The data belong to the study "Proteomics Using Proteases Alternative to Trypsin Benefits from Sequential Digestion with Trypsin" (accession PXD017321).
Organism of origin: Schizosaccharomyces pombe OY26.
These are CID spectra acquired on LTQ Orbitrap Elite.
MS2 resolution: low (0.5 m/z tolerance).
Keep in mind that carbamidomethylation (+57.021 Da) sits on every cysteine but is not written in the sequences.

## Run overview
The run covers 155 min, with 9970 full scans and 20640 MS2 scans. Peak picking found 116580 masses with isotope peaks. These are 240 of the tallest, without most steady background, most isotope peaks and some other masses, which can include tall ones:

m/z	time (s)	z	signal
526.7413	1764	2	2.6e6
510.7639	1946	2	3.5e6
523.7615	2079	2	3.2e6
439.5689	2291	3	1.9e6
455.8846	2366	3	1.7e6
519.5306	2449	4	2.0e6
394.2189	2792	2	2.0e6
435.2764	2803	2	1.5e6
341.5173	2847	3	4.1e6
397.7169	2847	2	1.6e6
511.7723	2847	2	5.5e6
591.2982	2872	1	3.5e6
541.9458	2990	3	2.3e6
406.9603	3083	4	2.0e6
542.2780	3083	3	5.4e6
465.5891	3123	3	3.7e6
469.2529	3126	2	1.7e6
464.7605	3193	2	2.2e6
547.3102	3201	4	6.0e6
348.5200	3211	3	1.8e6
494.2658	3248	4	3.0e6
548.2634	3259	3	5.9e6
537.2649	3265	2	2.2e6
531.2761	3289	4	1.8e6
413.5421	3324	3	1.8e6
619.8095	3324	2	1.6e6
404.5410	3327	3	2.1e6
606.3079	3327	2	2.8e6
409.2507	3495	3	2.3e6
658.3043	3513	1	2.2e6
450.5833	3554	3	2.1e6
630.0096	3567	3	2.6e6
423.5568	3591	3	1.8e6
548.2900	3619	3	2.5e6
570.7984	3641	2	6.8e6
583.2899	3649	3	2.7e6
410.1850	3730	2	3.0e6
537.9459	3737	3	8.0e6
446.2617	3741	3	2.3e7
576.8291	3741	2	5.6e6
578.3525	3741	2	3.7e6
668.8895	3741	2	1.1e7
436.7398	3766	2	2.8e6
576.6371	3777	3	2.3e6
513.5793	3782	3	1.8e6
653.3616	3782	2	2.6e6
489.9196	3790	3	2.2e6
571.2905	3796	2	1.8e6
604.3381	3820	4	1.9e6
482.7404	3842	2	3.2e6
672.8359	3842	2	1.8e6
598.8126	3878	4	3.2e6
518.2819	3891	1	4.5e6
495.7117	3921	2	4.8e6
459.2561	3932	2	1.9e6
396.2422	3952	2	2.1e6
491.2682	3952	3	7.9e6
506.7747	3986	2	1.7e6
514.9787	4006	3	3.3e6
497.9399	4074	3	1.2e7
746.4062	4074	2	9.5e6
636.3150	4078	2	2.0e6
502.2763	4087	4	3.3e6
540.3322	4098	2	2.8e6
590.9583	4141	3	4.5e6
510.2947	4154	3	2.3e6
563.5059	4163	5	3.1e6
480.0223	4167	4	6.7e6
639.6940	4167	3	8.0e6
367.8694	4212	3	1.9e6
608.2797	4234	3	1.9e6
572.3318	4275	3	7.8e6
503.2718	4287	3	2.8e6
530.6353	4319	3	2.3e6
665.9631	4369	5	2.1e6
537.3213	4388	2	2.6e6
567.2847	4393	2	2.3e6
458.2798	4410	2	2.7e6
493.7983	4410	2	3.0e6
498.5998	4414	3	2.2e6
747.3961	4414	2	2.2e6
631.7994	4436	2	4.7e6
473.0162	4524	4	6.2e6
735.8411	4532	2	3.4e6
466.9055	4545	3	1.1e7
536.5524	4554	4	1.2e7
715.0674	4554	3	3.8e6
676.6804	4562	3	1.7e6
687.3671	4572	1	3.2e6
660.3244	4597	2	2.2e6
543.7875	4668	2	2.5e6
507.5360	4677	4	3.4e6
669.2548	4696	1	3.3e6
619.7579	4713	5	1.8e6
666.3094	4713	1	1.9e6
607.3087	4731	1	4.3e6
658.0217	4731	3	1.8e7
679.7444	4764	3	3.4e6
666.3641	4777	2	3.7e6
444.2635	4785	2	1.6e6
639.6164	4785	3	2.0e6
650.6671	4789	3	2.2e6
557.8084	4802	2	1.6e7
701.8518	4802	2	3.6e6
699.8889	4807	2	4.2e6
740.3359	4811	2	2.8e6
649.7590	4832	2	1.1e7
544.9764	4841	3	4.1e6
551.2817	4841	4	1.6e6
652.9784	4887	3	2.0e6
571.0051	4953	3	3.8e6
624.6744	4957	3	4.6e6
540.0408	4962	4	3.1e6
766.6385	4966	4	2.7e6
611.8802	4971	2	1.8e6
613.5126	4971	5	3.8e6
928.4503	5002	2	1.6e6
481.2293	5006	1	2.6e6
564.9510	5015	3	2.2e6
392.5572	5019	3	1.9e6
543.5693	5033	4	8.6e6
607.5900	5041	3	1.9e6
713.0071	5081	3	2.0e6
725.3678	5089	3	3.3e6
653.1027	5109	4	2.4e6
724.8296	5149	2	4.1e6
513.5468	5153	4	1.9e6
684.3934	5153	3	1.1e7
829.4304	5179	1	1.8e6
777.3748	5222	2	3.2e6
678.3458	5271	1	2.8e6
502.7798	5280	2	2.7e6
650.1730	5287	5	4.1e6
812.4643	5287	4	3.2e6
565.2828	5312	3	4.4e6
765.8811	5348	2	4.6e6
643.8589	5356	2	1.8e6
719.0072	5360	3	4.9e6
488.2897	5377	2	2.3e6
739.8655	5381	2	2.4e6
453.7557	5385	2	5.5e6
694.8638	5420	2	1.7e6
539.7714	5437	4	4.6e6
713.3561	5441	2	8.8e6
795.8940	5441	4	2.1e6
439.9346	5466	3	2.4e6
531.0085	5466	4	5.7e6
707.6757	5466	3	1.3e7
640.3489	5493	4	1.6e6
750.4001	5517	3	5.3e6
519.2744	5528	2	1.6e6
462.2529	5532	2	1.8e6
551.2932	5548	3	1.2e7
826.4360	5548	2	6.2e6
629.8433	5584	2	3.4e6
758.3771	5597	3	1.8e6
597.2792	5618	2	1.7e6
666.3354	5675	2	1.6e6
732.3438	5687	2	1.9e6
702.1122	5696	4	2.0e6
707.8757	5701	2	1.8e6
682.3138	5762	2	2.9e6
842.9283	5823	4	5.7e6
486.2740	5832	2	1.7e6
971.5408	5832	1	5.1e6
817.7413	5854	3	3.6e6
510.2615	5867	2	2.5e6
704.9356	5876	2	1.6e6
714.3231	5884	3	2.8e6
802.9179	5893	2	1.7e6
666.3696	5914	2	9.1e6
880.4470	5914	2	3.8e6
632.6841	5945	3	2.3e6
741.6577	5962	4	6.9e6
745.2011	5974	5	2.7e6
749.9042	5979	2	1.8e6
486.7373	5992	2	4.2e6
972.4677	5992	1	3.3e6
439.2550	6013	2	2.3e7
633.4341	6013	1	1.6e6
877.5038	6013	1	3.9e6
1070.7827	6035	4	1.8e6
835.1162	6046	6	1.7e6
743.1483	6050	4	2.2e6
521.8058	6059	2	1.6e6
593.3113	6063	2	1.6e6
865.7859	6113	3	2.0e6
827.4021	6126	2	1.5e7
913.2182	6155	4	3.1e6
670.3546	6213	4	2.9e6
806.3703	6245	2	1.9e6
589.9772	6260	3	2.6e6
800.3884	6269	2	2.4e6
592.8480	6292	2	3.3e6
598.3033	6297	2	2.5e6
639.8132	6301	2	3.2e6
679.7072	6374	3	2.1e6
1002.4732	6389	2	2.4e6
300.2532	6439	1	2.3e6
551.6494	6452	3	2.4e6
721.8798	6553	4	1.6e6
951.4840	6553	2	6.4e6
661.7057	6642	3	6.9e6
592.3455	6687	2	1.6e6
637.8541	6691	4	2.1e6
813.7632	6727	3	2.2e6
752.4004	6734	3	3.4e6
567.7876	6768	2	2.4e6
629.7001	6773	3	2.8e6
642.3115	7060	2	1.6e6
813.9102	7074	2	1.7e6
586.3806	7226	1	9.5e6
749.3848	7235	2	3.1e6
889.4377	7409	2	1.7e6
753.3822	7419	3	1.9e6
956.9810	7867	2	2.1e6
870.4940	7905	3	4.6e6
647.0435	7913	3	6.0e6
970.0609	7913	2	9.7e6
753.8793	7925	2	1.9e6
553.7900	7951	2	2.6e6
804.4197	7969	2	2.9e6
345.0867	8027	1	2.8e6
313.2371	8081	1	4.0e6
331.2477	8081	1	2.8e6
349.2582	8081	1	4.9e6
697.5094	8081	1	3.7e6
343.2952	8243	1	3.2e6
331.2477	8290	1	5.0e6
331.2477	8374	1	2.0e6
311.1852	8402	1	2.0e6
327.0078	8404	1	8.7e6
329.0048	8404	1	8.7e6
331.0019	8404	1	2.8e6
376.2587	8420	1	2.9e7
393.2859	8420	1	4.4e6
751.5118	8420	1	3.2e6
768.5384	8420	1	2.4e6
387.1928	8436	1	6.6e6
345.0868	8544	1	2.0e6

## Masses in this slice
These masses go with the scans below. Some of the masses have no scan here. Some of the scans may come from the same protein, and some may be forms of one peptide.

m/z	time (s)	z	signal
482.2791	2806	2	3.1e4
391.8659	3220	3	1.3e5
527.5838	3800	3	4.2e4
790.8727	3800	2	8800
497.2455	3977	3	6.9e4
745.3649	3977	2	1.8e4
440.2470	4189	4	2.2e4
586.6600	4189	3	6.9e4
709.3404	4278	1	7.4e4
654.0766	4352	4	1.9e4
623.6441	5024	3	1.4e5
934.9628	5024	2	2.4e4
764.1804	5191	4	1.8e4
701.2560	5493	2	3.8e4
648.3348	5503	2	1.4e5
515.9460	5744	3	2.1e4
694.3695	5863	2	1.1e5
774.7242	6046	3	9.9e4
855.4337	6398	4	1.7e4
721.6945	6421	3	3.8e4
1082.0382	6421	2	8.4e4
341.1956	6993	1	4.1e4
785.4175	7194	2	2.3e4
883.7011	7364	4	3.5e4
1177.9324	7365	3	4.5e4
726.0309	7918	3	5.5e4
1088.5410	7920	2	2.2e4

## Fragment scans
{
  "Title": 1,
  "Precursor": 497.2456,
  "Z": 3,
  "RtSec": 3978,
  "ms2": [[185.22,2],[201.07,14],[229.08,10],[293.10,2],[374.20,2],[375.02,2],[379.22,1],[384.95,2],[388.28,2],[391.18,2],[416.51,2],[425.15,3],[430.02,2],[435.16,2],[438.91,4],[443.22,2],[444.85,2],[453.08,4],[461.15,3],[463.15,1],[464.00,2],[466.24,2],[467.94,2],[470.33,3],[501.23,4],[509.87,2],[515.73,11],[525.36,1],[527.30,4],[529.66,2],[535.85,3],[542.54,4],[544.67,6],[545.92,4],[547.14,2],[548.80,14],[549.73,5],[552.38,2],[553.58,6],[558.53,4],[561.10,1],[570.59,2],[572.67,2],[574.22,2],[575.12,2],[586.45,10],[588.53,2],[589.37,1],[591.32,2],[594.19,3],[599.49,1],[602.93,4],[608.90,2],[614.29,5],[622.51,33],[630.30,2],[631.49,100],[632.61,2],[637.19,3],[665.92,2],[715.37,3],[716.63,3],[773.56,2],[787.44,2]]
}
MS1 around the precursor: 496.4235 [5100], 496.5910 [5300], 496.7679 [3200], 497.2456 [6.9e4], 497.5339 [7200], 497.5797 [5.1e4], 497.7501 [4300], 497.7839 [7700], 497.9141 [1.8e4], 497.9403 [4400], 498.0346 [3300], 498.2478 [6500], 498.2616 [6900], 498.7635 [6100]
Possible peptides: {"DLGVRYATLAHNC": "99%"}
Source protein: Uncharacterized dipeptidase C3A11.10c (SPAC3A11.10c, O14124)
Peak annotations: y4 501.23, y5 614.29, y6 715.37, y10^2+ 602.93, y11^2+ 631.49, b2 229.08, b8^2+ 438.91, y11-H2O^2+ 622.51, a2 201.07

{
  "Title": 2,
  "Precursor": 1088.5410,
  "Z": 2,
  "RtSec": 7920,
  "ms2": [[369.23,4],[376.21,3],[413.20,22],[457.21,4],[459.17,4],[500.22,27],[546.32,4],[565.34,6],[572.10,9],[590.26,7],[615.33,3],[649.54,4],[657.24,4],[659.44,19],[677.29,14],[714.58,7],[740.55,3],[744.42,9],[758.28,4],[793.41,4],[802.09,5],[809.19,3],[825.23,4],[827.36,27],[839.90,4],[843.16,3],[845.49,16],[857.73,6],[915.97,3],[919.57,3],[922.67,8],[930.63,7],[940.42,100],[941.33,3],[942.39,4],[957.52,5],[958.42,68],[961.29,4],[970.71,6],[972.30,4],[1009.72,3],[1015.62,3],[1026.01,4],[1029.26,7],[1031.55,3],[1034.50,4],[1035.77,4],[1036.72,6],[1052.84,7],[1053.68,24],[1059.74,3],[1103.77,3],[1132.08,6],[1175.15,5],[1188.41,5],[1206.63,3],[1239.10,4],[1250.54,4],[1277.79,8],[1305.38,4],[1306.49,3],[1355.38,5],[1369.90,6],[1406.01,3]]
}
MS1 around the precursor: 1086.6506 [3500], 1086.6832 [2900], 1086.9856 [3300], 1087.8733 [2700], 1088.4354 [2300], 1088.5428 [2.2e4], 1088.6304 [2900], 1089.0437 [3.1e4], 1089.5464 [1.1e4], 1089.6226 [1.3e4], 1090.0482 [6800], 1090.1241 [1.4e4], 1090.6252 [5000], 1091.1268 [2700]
Possible peptides: {"DWNQAIELLSSSLEKLENS": "90%"}
Source protein: Signal recognition particle subunit srp72 (srp72, O59787)
Peak annotations: y8 919.57, b5 615.33, b7 857.73, b8 970.71

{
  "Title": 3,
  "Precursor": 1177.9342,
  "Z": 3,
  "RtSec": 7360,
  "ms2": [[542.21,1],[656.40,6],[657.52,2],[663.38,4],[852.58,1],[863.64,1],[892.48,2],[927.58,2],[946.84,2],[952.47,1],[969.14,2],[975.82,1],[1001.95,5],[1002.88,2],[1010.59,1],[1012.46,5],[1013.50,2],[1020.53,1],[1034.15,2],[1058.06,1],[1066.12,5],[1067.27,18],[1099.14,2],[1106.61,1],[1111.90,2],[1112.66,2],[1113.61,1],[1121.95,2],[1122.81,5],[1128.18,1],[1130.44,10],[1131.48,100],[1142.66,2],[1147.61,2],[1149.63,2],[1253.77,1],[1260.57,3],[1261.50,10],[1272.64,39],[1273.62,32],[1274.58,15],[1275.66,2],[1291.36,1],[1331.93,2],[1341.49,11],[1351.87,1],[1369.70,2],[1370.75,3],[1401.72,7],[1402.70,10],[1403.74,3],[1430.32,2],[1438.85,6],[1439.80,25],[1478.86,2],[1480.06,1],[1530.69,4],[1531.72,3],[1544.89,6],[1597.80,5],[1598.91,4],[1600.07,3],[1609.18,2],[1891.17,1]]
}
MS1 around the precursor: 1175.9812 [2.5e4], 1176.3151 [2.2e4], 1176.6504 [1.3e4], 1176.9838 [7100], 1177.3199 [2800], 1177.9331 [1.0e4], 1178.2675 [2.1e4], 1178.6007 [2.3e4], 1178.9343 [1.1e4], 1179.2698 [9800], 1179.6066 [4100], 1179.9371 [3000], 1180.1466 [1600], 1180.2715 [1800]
Possible peptides: {"DALAAVELKLSEEDIKYLEEPYCPVPIQGEI": "90%"}
Source protein: Putative aryl-alcohol dehydrogenase C977.14c (SPAC977.14c, Q9P7U2)
Peak annotations: y6 656.40, y9 1012.46, y11 1272.64, y12 1401.72, y13 1530.69, b13 1369.70, b15 1597.80, b19^2+ 1066.12, b20^2+ 1130.44, b22^2+ 1260.57, b25^2+ 1438.85, y6 13C 657.52, y9 13C 1013.50, y11 13C 1273.62, y13 13C 1531.72

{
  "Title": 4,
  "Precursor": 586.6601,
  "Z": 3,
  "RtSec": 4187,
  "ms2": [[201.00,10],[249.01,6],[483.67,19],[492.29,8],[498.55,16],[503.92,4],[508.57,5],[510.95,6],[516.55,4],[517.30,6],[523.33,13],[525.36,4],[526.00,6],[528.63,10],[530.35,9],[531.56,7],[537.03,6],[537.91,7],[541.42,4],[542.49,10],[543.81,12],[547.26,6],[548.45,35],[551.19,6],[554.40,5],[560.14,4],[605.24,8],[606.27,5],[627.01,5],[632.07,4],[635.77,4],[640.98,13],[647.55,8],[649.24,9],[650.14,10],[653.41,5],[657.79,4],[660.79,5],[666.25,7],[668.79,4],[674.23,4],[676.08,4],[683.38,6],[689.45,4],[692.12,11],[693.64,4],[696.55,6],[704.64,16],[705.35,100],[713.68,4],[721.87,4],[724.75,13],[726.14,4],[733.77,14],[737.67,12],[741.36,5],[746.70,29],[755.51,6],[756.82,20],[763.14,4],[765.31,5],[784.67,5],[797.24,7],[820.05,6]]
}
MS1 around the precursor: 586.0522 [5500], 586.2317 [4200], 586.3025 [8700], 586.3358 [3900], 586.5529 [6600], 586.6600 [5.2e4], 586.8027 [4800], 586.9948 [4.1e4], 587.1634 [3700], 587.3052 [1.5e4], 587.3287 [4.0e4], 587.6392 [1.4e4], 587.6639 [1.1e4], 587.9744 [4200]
Possible peptides: {"DIAGRNVLRVWKTTE": "99%"}
Source protein: Uncharacterized dipeptidase C3A11.10c (SPAC3A11.10c, O14124)
Peak annotations: y2 249.01, b9^2+ 498.55, b11^2+ 640.98, b12^2+ 705.35, a2 201.00

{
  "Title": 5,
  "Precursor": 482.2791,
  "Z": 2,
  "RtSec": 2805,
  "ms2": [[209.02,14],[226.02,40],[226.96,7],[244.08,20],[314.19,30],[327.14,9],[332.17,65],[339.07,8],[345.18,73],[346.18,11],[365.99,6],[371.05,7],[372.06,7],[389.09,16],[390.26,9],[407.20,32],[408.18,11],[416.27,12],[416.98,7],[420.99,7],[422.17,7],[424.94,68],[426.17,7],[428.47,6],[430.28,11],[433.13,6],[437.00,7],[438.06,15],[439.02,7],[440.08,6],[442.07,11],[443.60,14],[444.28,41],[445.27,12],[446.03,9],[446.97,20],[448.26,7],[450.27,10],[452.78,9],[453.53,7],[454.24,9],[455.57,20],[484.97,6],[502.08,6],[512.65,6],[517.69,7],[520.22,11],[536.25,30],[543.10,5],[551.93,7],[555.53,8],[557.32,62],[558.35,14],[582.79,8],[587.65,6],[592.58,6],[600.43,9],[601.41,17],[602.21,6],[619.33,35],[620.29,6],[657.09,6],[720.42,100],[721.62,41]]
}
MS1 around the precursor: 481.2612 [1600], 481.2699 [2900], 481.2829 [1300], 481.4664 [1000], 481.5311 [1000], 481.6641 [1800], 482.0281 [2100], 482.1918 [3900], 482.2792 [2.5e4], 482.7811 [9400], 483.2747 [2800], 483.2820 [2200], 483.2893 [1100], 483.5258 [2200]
Possible peptides: {"DKYLVPTK": "99%"}
Source protein: Signal recognition particle subunit srp72 (srp72, O59787)
Peak annotations: y3 345.18, y4 444.28, y5 557.32, y6 720.42, y7^2+ 424.94, b2 244.08, b3 407.20, b4 520.22, b5 619.33, y3-H2O 327.14, b2-H2O 226.02, b3-H2O 389.09, b5-H2O 601.41, b3 13C 408.18, y4 13C 445.27, y5 13C 558.35, b5 13C 620.29, y6 13C 721.62

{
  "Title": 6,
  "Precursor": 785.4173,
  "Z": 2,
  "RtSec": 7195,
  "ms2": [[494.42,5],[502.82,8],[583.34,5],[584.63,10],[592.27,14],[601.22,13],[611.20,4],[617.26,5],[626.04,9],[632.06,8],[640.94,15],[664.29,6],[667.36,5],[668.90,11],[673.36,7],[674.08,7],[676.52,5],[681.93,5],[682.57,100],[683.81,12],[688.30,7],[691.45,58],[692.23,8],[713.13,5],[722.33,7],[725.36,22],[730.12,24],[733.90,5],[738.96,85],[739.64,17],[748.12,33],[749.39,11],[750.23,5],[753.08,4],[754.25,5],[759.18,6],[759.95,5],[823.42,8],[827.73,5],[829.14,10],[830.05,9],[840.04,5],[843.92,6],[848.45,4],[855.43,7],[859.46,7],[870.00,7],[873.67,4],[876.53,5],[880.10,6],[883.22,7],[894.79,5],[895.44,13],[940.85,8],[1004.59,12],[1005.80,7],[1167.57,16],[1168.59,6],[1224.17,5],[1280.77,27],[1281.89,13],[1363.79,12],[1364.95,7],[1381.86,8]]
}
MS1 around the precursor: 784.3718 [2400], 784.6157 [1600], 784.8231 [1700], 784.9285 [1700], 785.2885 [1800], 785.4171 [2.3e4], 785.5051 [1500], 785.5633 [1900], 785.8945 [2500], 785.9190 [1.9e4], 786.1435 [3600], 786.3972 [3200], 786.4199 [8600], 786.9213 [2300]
Possible peptides: {"DSVFNLATRYLTIG": "99%"}
Source protein: Signal recognition particle subunit srp72 (srp72, O59787)
Peak annotations: y6 722.33, y7 823.42, b6 676.52, b8 848.45, b9 1004.59, b9^2+ 502.82, b10 1167.57, b10^2+ 584.63, b11 1280.77, b11^2+ 640.94, b12 1381.86, b12^2+ 691.45, b13^2+ 748.12, y8-H2O 876.53, y11-H2O^2+ 626.04, b12-H2O 1363.79, b12-H2O^2+ 682.57, b13-H2O^2+ 738.96, b10 13C 1168.59, b11 13C 1281.89, b12-H2O 13C 1364.95

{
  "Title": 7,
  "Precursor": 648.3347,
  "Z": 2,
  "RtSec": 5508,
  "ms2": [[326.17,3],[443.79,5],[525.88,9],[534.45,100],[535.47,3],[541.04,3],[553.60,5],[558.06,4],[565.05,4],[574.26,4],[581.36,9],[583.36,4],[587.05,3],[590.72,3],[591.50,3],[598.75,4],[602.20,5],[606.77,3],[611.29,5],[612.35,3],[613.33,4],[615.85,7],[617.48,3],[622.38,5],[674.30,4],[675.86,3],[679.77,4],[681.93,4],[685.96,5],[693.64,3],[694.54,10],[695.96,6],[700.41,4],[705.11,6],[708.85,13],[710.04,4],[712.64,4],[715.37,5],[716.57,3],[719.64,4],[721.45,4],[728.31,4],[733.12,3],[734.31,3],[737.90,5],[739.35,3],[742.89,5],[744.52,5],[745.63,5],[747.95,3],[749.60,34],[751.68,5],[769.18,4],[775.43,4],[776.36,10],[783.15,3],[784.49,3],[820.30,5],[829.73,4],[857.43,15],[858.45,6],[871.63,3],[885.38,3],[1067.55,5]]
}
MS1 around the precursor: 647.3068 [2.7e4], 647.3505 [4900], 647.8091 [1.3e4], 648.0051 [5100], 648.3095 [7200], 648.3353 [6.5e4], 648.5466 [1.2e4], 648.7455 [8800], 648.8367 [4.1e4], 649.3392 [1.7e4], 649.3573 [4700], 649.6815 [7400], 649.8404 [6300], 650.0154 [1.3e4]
Possible peptides: {"DLPIYLRENY": "99%"}
Source protein: Uncharacterized dipeptidase C3A11.10c (SPAC3A11.10c, O14124)
Peak annotations: y4 581.36, y5 694.54, y6 857.43, y8 1067.55, y8^2+ 534.45, b3 326.17, b6 715.37, b7 871.63, y6 13C 858.45

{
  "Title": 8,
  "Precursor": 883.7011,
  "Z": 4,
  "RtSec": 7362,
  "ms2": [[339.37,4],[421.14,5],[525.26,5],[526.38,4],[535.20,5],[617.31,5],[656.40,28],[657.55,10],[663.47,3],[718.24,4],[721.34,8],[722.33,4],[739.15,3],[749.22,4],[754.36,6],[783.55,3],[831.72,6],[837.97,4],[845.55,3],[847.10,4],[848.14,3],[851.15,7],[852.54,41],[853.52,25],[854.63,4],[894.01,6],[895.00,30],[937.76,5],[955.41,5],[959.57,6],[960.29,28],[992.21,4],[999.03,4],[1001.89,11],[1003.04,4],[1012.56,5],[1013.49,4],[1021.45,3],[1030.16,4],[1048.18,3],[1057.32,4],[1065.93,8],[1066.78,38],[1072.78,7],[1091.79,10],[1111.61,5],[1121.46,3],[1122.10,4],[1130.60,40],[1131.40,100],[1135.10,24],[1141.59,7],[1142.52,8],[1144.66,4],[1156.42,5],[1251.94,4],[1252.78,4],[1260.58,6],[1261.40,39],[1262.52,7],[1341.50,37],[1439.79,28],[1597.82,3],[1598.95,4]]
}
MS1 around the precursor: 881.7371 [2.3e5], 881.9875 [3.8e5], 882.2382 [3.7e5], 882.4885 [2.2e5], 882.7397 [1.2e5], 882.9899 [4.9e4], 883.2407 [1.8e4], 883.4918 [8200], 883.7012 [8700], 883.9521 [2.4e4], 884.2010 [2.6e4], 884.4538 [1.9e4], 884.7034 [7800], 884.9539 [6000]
Same neutral mass as scan 3, at another charge and at about the same time. The peaks in common include that scan's b15, b20^2+, b22^2+, y6 and y9.
Possible peptides: {"DALAAVELKLSEEDIKYLEEPYCPVPIQGEI": "90%"}
Source protein: Putative aryl-alcohol dehydrogenase C977.14c (SPAC977.14c, Q9P7U2)
Peak annotations: y6 656.40, y8 852.54, y9 1012.56, b8 783.55, b11 1111.61, b15 1597.82, b18^2+ 1001.89, b20^2+ 1130.60, b22^2+ 1260.58, y6 13C 657.55, y8 13C 853.52

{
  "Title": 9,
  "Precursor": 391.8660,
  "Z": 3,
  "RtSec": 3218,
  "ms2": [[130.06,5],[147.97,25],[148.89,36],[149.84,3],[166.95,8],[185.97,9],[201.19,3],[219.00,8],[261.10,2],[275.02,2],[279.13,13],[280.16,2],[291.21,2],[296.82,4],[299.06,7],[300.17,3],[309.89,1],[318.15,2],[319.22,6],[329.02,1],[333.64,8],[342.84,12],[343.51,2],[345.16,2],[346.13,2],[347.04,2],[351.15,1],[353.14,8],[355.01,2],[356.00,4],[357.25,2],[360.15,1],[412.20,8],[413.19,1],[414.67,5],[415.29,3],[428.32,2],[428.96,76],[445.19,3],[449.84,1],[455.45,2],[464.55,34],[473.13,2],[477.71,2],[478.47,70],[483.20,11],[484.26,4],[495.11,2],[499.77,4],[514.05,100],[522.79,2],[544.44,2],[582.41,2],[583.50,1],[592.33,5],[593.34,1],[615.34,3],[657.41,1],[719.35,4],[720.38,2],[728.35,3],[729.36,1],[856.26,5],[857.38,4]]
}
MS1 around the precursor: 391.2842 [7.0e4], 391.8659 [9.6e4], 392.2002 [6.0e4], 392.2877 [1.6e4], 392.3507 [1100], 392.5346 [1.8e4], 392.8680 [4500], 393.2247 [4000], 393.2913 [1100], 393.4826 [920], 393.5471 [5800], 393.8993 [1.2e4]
Possible peptides: no peptide assigned

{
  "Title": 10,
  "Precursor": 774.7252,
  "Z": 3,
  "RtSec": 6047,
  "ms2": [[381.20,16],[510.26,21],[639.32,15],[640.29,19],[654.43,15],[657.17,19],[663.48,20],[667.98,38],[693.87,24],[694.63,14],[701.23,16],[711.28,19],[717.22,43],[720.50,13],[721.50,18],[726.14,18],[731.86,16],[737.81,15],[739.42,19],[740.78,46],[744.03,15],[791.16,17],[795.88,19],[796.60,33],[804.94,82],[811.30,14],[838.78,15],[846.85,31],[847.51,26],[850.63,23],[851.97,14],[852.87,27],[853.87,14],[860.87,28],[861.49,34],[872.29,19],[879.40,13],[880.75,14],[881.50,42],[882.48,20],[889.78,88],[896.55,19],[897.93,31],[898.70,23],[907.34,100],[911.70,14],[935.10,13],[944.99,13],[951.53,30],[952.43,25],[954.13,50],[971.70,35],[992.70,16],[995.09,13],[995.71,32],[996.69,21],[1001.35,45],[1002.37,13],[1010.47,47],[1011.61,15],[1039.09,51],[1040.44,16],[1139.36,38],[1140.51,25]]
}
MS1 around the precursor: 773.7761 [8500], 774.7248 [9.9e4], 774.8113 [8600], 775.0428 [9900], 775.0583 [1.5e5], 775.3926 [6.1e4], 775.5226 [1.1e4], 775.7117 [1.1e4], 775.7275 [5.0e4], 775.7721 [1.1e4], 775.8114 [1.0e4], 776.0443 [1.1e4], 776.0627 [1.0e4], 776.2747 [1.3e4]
Possible peptides: {"(ac)-SNHEEEIEELAQRIGKIEVG": "99%"}
Source protein: Signal recognition particle subunit srp72 (srp72, O59787)
Peak annotations: y12^2+ 657.17, y13^2+ 721.50, y16^2+ 907.34, y17^2+ 971.70, y18^2+ 1040.44, b3 381.20, b4 510.26, b5 639.32, b7 881.50, b8 1010.47, b9 1139.36, b14^2+ 860.87, b15^2+ 889.78, b7 13C 882.48, b8 13C 1011.61, b9 13C 1140.51

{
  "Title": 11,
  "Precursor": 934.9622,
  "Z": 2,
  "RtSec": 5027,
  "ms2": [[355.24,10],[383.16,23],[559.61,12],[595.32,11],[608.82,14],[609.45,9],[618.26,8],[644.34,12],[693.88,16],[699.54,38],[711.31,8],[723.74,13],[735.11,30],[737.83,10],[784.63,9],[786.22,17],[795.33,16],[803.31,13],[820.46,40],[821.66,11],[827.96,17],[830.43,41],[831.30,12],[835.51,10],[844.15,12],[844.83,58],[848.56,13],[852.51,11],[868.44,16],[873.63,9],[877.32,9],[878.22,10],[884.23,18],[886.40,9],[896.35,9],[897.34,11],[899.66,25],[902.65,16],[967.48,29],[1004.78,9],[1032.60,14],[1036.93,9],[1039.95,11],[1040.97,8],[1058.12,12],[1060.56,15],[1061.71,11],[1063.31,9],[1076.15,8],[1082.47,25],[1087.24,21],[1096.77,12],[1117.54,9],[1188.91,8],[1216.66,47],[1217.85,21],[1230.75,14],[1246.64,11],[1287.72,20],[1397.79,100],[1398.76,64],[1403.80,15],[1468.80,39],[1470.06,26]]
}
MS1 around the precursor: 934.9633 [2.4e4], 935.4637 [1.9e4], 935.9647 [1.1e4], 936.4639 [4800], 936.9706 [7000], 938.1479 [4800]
Possible peptides: {"DVSVAPAFFSHSSAKGVY": "99%"}
Source protein: Uncharacterized dipeptidase C3A11.10c (SPAC3A11.10c, O14124)
Peak annotations: y7 711.31, y8 848.56, y10 1082.47, y13 1397.79, y13^2+ 699.54, y14 1468.80, y14^2+ 735.11, y15^2+ 784.63, y16^2+ 827.96, b14 1403.80, b17^2+ 844.83, y8-H2O 830.43, b4-H2O 383.16, y8-H2O 13C 831.30, y13 13C 1398.76

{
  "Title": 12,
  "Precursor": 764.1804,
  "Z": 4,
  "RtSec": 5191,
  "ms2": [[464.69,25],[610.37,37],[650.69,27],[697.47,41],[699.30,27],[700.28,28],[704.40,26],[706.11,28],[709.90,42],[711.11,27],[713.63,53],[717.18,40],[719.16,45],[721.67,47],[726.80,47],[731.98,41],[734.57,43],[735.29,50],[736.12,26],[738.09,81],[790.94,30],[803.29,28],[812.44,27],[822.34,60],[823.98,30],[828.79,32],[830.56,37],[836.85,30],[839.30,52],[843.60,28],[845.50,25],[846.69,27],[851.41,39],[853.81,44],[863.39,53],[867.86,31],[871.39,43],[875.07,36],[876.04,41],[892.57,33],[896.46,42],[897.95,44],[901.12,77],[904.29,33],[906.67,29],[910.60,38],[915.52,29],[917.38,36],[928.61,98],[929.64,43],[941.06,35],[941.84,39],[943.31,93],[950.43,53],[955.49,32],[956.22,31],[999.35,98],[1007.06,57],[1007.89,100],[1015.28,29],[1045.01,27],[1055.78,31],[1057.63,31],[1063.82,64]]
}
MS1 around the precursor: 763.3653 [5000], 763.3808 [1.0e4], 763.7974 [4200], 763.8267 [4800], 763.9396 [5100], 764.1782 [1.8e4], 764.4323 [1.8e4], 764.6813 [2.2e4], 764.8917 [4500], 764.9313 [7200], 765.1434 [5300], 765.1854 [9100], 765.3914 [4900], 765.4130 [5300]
Possible peptides: {"DIFGRQKVLPTGISEGLSNIPAKEAIKTA": "99%"}
Source protein: Protein pob1 (pob1, O74653)
Peak annotations: y9 928.61, y9^2+ 464.69, y17^2+ 871.39, y20^2+ 999.35, y21^2+ 1055.78, b7 845.50, b9 1057.63, b13^2+ 713.63, b17^2+ 906.67, b19^2+ 1007.06, b20^2+ 1063.82, b6-H2O 699.30, b6-NH3 700.28, b15-H2O^2+ 812.44, y21^3+ or b13-H2O^2+ 704.40, y19^2+ or b18^2+ 950.43, y9 13C 929.64

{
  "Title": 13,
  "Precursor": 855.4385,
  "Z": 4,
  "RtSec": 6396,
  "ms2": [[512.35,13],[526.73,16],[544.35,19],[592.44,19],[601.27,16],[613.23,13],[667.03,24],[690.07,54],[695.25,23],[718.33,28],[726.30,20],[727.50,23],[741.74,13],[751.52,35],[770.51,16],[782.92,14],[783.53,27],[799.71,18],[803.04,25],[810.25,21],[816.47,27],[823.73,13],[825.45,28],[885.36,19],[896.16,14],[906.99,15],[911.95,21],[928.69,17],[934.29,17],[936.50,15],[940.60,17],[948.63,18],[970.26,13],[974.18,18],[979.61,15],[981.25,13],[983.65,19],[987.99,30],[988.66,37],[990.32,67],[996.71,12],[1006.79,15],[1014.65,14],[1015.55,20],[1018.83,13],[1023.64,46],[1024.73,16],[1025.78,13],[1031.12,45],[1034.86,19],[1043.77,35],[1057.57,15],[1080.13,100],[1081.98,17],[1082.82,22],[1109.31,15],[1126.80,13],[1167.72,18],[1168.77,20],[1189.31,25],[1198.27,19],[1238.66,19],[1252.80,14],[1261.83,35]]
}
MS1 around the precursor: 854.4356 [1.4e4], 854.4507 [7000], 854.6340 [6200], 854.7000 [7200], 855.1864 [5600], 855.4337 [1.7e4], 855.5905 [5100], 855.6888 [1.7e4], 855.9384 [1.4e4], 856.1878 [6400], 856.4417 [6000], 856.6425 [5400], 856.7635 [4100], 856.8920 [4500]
Possible peptides: {"DFLRNHISSMMGIEGLHQIAGSPSILRQFY as its M+1 isotope": "98%"}
Source protein: Uncharacterized dipeptidase C3A11.10c (SPAC3A11.10c, O14124)
Peak annotations: y4 613.23, y5 726.30, y8 1023.64, y10 1167.72, y11 1238.66, y19^2+ 1043.77, y20^2+ 1109.31, y23^2+ 1261.83, b6 783.53, b8 983.65, b11^2+ 667.03, b14^2+ 816.47, b17^2+ 970.26, b18^3+ 690.07, b22^2+ 1198.27, b27^3+ 987.99, y8 13C 1024.73

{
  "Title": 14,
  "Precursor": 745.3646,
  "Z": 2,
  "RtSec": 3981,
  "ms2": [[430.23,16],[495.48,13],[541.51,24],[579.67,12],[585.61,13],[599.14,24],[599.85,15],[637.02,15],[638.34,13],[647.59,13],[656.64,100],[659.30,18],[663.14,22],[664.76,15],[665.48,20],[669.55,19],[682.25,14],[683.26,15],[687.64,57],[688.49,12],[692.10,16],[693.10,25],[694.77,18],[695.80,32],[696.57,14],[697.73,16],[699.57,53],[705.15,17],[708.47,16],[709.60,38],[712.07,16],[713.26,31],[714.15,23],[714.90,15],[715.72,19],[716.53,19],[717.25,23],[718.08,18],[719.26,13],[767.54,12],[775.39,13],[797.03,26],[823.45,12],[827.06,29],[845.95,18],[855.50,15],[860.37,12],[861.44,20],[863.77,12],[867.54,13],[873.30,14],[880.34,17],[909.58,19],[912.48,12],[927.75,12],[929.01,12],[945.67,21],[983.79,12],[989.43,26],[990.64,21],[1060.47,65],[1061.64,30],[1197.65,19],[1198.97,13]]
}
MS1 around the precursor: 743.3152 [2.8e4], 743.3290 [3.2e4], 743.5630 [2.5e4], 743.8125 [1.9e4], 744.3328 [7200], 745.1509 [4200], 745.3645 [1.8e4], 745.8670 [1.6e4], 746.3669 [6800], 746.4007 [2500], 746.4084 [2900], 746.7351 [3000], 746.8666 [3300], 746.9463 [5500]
Possible peptides: {"DLGVRYATLAHNC": "99%"}
Source protein: Uncharacterized dipeptidase C3A11.10c (SPAC3A11.10c, O14124)
Peak annotations: y3 430.23, b5 541.51, b7 775.39, b9 989.43, b10 1060.47, b11 1197.65, b12^2+ 656.64, b10 13C 1061.64

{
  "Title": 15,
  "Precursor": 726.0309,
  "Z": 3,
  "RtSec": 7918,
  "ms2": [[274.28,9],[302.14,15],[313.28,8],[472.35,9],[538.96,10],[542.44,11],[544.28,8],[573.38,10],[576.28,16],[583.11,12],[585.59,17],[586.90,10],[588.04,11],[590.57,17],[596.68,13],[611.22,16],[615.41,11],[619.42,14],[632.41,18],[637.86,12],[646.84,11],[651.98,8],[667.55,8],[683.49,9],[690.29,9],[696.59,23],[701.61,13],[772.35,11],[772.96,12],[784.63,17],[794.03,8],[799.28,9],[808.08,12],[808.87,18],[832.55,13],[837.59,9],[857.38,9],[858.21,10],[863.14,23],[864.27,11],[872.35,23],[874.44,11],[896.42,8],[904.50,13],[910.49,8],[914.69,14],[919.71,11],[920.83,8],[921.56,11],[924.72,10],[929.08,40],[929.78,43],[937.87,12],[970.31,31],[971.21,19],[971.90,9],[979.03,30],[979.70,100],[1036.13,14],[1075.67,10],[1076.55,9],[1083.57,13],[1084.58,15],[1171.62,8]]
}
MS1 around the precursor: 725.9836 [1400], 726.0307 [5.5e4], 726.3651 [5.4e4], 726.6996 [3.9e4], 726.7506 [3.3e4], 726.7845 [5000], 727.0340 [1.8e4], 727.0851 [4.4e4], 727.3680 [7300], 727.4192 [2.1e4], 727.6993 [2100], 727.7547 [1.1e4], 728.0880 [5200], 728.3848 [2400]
Possible peptides: {"DWNQAIELLSSSLEKLENS": "99%"}
Source protein: Signal recognition particle subunit srp72 (srp72, O59787)
Peak annotations: y7 832.55, y17^2+ 937.87, b2 302.14, b4 544.28, b5 615.41, b7 857.38, b9 1083.57, b9^2+ 542.44, b14^2+ 794.03, b15^2+ 858.21, b16^2+ 914.69, b17^2+ 979.03, b18^2+ 1036.13, y17-H2O^2+ 929.08, b8 or b17-H2O^2+ 970.31

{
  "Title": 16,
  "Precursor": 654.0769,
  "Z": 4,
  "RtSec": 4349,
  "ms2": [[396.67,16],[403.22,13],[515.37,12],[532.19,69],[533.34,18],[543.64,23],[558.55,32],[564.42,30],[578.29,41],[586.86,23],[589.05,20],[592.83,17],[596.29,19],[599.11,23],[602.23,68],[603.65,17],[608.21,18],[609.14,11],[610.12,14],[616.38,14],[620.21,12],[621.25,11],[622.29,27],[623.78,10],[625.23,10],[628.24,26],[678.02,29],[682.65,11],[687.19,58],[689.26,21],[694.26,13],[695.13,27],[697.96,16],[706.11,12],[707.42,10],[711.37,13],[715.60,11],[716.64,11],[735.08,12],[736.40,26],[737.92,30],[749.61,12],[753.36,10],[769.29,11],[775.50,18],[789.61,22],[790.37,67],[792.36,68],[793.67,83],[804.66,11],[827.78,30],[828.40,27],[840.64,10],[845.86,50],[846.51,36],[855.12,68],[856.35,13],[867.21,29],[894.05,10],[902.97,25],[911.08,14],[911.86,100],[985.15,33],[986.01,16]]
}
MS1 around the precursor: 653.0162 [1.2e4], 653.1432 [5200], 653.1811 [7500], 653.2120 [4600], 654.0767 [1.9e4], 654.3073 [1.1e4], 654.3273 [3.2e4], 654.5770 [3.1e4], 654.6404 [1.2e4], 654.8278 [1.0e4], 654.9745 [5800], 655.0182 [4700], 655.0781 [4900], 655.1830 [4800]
Possible peptides: unassigned

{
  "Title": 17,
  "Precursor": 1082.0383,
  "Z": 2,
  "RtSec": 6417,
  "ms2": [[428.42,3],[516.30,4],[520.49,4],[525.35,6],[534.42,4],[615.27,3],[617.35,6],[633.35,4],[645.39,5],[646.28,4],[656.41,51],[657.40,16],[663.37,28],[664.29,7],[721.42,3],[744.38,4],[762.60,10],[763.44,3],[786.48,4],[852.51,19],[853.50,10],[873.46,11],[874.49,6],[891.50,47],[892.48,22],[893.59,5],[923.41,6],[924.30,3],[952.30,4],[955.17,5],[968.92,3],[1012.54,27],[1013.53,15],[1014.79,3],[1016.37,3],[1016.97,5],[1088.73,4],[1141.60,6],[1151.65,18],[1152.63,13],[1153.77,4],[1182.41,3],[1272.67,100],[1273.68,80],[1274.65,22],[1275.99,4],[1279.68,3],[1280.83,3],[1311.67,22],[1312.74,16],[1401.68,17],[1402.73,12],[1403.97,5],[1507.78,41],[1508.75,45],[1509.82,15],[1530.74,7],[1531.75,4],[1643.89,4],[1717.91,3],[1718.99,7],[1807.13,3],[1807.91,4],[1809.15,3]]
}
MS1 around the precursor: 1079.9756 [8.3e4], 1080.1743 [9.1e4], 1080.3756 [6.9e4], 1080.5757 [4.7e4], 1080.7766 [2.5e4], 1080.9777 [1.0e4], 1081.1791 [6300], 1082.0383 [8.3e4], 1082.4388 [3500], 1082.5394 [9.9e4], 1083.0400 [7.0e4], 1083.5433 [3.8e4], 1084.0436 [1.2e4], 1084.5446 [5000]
Compared with scan 8, the neutral mass is about 1368.71 Da lighter. Shared peaks include scan 8's y6, y8 and y9.
Possible peptides: {"DIKYLEEPYCPVPIQGEI": "99%"}
Source protein: Putative aryl-alcohol dehydrogenase C977.14c (SPAC977.14c, Q9P7U2) (or a close relative)
Peak annotations: y6 656.41, y8 852.51, y9 1012.54, y11 1272.67, y12 1401.68, y13 1530.74, y14 1643.89, b5 633.35, b6 762.60, b7 891.50, b9 1151.65, b10 1311.67, b12 1507.78, b14 1717.91, b5-H2O 615.27, b6-H2O 744.38, b7-H2O 873.46, y6 13C 657.40, b6 13C 763.44, y8 13C 853.50, b7 13C 892.48, y9 13C 1013.53, b9 13C 1152.63, y11 13C 1273.68, b10 13C 1312.74, y12 13C 1402.73, b12 13C 1508.75, y13 13C 1531.75

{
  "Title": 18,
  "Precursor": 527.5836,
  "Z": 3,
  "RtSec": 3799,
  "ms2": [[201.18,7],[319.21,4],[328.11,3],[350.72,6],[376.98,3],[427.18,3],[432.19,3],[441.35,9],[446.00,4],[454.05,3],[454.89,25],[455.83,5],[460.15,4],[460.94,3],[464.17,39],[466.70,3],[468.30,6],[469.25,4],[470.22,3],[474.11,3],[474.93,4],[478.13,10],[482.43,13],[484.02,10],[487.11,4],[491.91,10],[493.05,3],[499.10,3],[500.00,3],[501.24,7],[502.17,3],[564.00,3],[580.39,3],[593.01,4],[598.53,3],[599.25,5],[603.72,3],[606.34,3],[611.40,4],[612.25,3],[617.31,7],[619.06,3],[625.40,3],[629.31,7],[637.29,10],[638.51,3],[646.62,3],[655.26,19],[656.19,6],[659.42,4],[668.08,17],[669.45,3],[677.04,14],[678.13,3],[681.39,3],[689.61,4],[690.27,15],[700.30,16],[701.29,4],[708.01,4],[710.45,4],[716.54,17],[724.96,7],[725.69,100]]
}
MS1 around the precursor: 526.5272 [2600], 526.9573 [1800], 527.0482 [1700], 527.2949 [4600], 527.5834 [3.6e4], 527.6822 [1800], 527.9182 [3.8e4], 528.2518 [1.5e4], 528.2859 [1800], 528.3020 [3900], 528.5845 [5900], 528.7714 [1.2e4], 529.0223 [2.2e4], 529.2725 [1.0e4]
Possible peptides: {"DLSHTTPETMHQAL": "99%"}
Source protein: Uncharacterized dipeptidase C3A11.10c (SPAC3A11.10c, O14124)
Peak annotations: y4 468.30, y5 599.25, y6 700.30, y8^2+ 464.17, y12^2+ 677.04, b6 655.26, b8^2+ 441.35, b9^2+ 491.91, b12^2+ 690.27, b13^2+ 725.69, b13^3+ 484.02, b6-H2O 637.29, b13-H2O^2+ 716.54, b6 13C 656.19, y6 13C 701.29

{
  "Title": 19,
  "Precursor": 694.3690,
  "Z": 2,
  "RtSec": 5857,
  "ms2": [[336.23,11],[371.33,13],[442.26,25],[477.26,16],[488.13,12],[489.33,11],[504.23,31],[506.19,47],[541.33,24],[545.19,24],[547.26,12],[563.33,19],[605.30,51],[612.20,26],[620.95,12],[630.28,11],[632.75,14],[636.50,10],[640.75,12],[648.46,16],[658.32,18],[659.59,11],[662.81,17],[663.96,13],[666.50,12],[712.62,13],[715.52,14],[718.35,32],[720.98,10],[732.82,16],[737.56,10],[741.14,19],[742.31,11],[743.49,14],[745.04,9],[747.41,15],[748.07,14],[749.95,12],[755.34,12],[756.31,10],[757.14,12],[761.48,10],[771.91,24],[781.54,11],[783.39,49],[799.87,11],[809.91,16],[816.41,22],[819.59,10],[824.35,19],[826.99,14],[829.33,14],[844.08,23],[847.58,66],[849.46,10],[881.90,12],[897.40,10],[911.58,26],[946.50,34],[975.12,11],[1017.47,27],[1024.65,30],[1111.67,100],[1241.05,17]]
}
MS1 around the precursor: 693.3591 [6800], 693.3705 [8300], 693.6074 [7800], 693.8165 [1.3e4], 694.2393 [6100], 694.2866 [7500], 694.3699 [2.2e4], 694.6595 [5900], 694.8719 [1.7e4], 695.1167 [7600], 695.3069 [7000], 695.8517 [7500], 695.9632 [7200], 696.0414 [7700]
Possible peptides: {"DALAAVELKLSEE": "99%"}
Source protein: Putative aryl-alcohol dehydrogenase C977.14c (SPAC977.14c, Q9P7U2)
Peak annotations: y4 477.26, y5 605.30, y6 718.35, y7 847.58, y8 946.50, y9 1017.47, b4 371.33, b5 442.26, b6 541.33, b8 783.39, b9 911.58, b10 1024.65, b11 1111.67

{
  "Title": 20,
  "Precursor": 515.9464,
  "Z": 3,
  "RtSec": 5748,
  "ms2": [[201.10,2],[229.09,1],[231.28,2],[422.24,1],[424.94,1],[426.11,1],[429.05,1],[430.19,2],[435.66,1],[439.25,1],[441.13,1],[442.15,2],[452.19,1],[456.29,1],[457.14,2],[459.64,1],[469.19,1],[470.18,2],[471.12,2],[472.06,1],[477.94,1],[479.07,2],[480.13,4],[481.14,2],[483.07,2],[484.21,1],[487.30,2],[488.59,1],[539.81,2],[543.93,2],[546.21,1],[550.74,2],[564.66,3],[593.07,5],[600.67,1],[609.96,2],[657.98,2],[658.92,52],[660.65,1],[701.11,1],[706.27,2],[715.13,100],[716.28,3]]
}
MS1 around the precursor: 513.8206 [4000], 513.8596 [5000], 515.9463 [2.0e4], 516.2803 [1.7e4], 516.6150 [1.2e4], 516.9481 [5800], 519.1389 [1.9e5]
Possible peptides: {"DIVREMNRLGMIV": "99%"}
Source protein: Uncharacterized dipeptidase C3A11.10c (SPAC3A11.10c, O14124)
Peak annotations: y10^2+ 609.96, b9^2+ 564.66, b10^2+ 593.07, b12^2+ 715.13

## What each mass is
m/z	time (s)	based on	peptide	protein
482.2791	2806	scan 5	DKYLVPTK	srp72
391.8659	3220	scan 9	unknown	-
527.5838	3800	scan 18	DLSHTTPETMHQAL	SPAC3A11.10c
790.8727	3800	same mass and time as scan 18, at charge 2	DLSHTTPETMHQAL	SPAC3A11.10c
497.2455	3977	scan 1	DLGVRYATLAHNC	SPAC3A11.10c
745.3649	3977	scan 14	DLGVRYATLAHNC	SPAC3A11.10c
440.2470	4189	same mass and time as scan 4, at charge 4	DIAGRNVLRVWKTTE	SPAC3A11.10c
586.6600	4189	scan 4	DIAGRNVLRVWKTTE	SPAC3A11.10c
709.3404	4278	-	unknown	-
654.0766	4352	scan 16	unknown	-
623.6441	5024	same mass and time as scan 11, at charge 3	DVSVAPAFFSHSSAKGVY	SPAC3A11.10c
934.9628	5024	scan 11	DVSVAPAFFSHSSAKGVY	SPAC3A11.10c
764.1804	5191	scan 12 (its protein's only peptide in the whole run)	DIFGRQKVLPTGISEGLSNIPAKEAIKTA	pob1 (rests on one peptide)
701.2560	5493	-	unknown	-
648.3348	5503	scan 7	DLPIYLRENY	SPAC3A11.10c
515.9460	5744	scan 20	DIVREMNRLGMIV	SPAC3A11.10c
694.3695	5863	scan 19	DALAAVELKLSEE	SPAC977.14c
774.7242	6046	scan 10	(ac)-SNHEEEIEELAQRIGKIEVG	srp72
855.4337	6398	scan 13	DFLRNHISSMMGIEGLHQIAGSPSILRQFY as its M+1 isotope	SPAC3A11.10c
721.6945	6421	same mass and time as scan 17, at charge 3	DIKYLEEPYCPVPIQGEI	SPAC977.14c (or a close relative)
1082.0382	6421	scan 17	DIKYLEEPYCPVPIQGEI	SPAC977.14c (or a close relative)
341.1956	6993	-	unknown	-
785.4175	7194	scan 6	DSVFNLATRYLTIG	srp72
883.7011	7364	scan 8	DALAAVELKLSEEDIKYLEEPYCPVPIQGEI	SPAC977.14c
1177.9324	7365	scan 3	DALAAVELKLSEEDIKYLEEPYCPVPIQGEI	SPAC977.14c
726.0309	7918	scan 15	DWNQAIELLSSSLEKLENS	srp72
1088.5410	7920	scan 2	DWNQAIELLSSSLEKLENS	srp72

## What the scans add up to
- Scans 1, 4, 7, 11, 13, 14, 18 and 20: 7 peptides of Uncharacterized dipeptidase C3A11.10c (SPAC3A11.10c, O14124). These scans cover residues 69-78, 168-210, 234-278 and 378-392 of its 409 residues.
- Scans 2, 5, 6, 10 and 15: 4 peptides of Signal recognition particle subunit srp72 (srp72, O59787). These scans cover residues 2-21, 141-173 and 469-476 of its 561 residues.
- Scans 3, 8, 17 and 19: 3 peptides of Putative aryl-alcohol dehydrogenase C977.14c (SPAC977.14c, Q9P7U2). These scans cover residues 321-351 of its 351 residues. 1 of the peptides could also come from a close relative.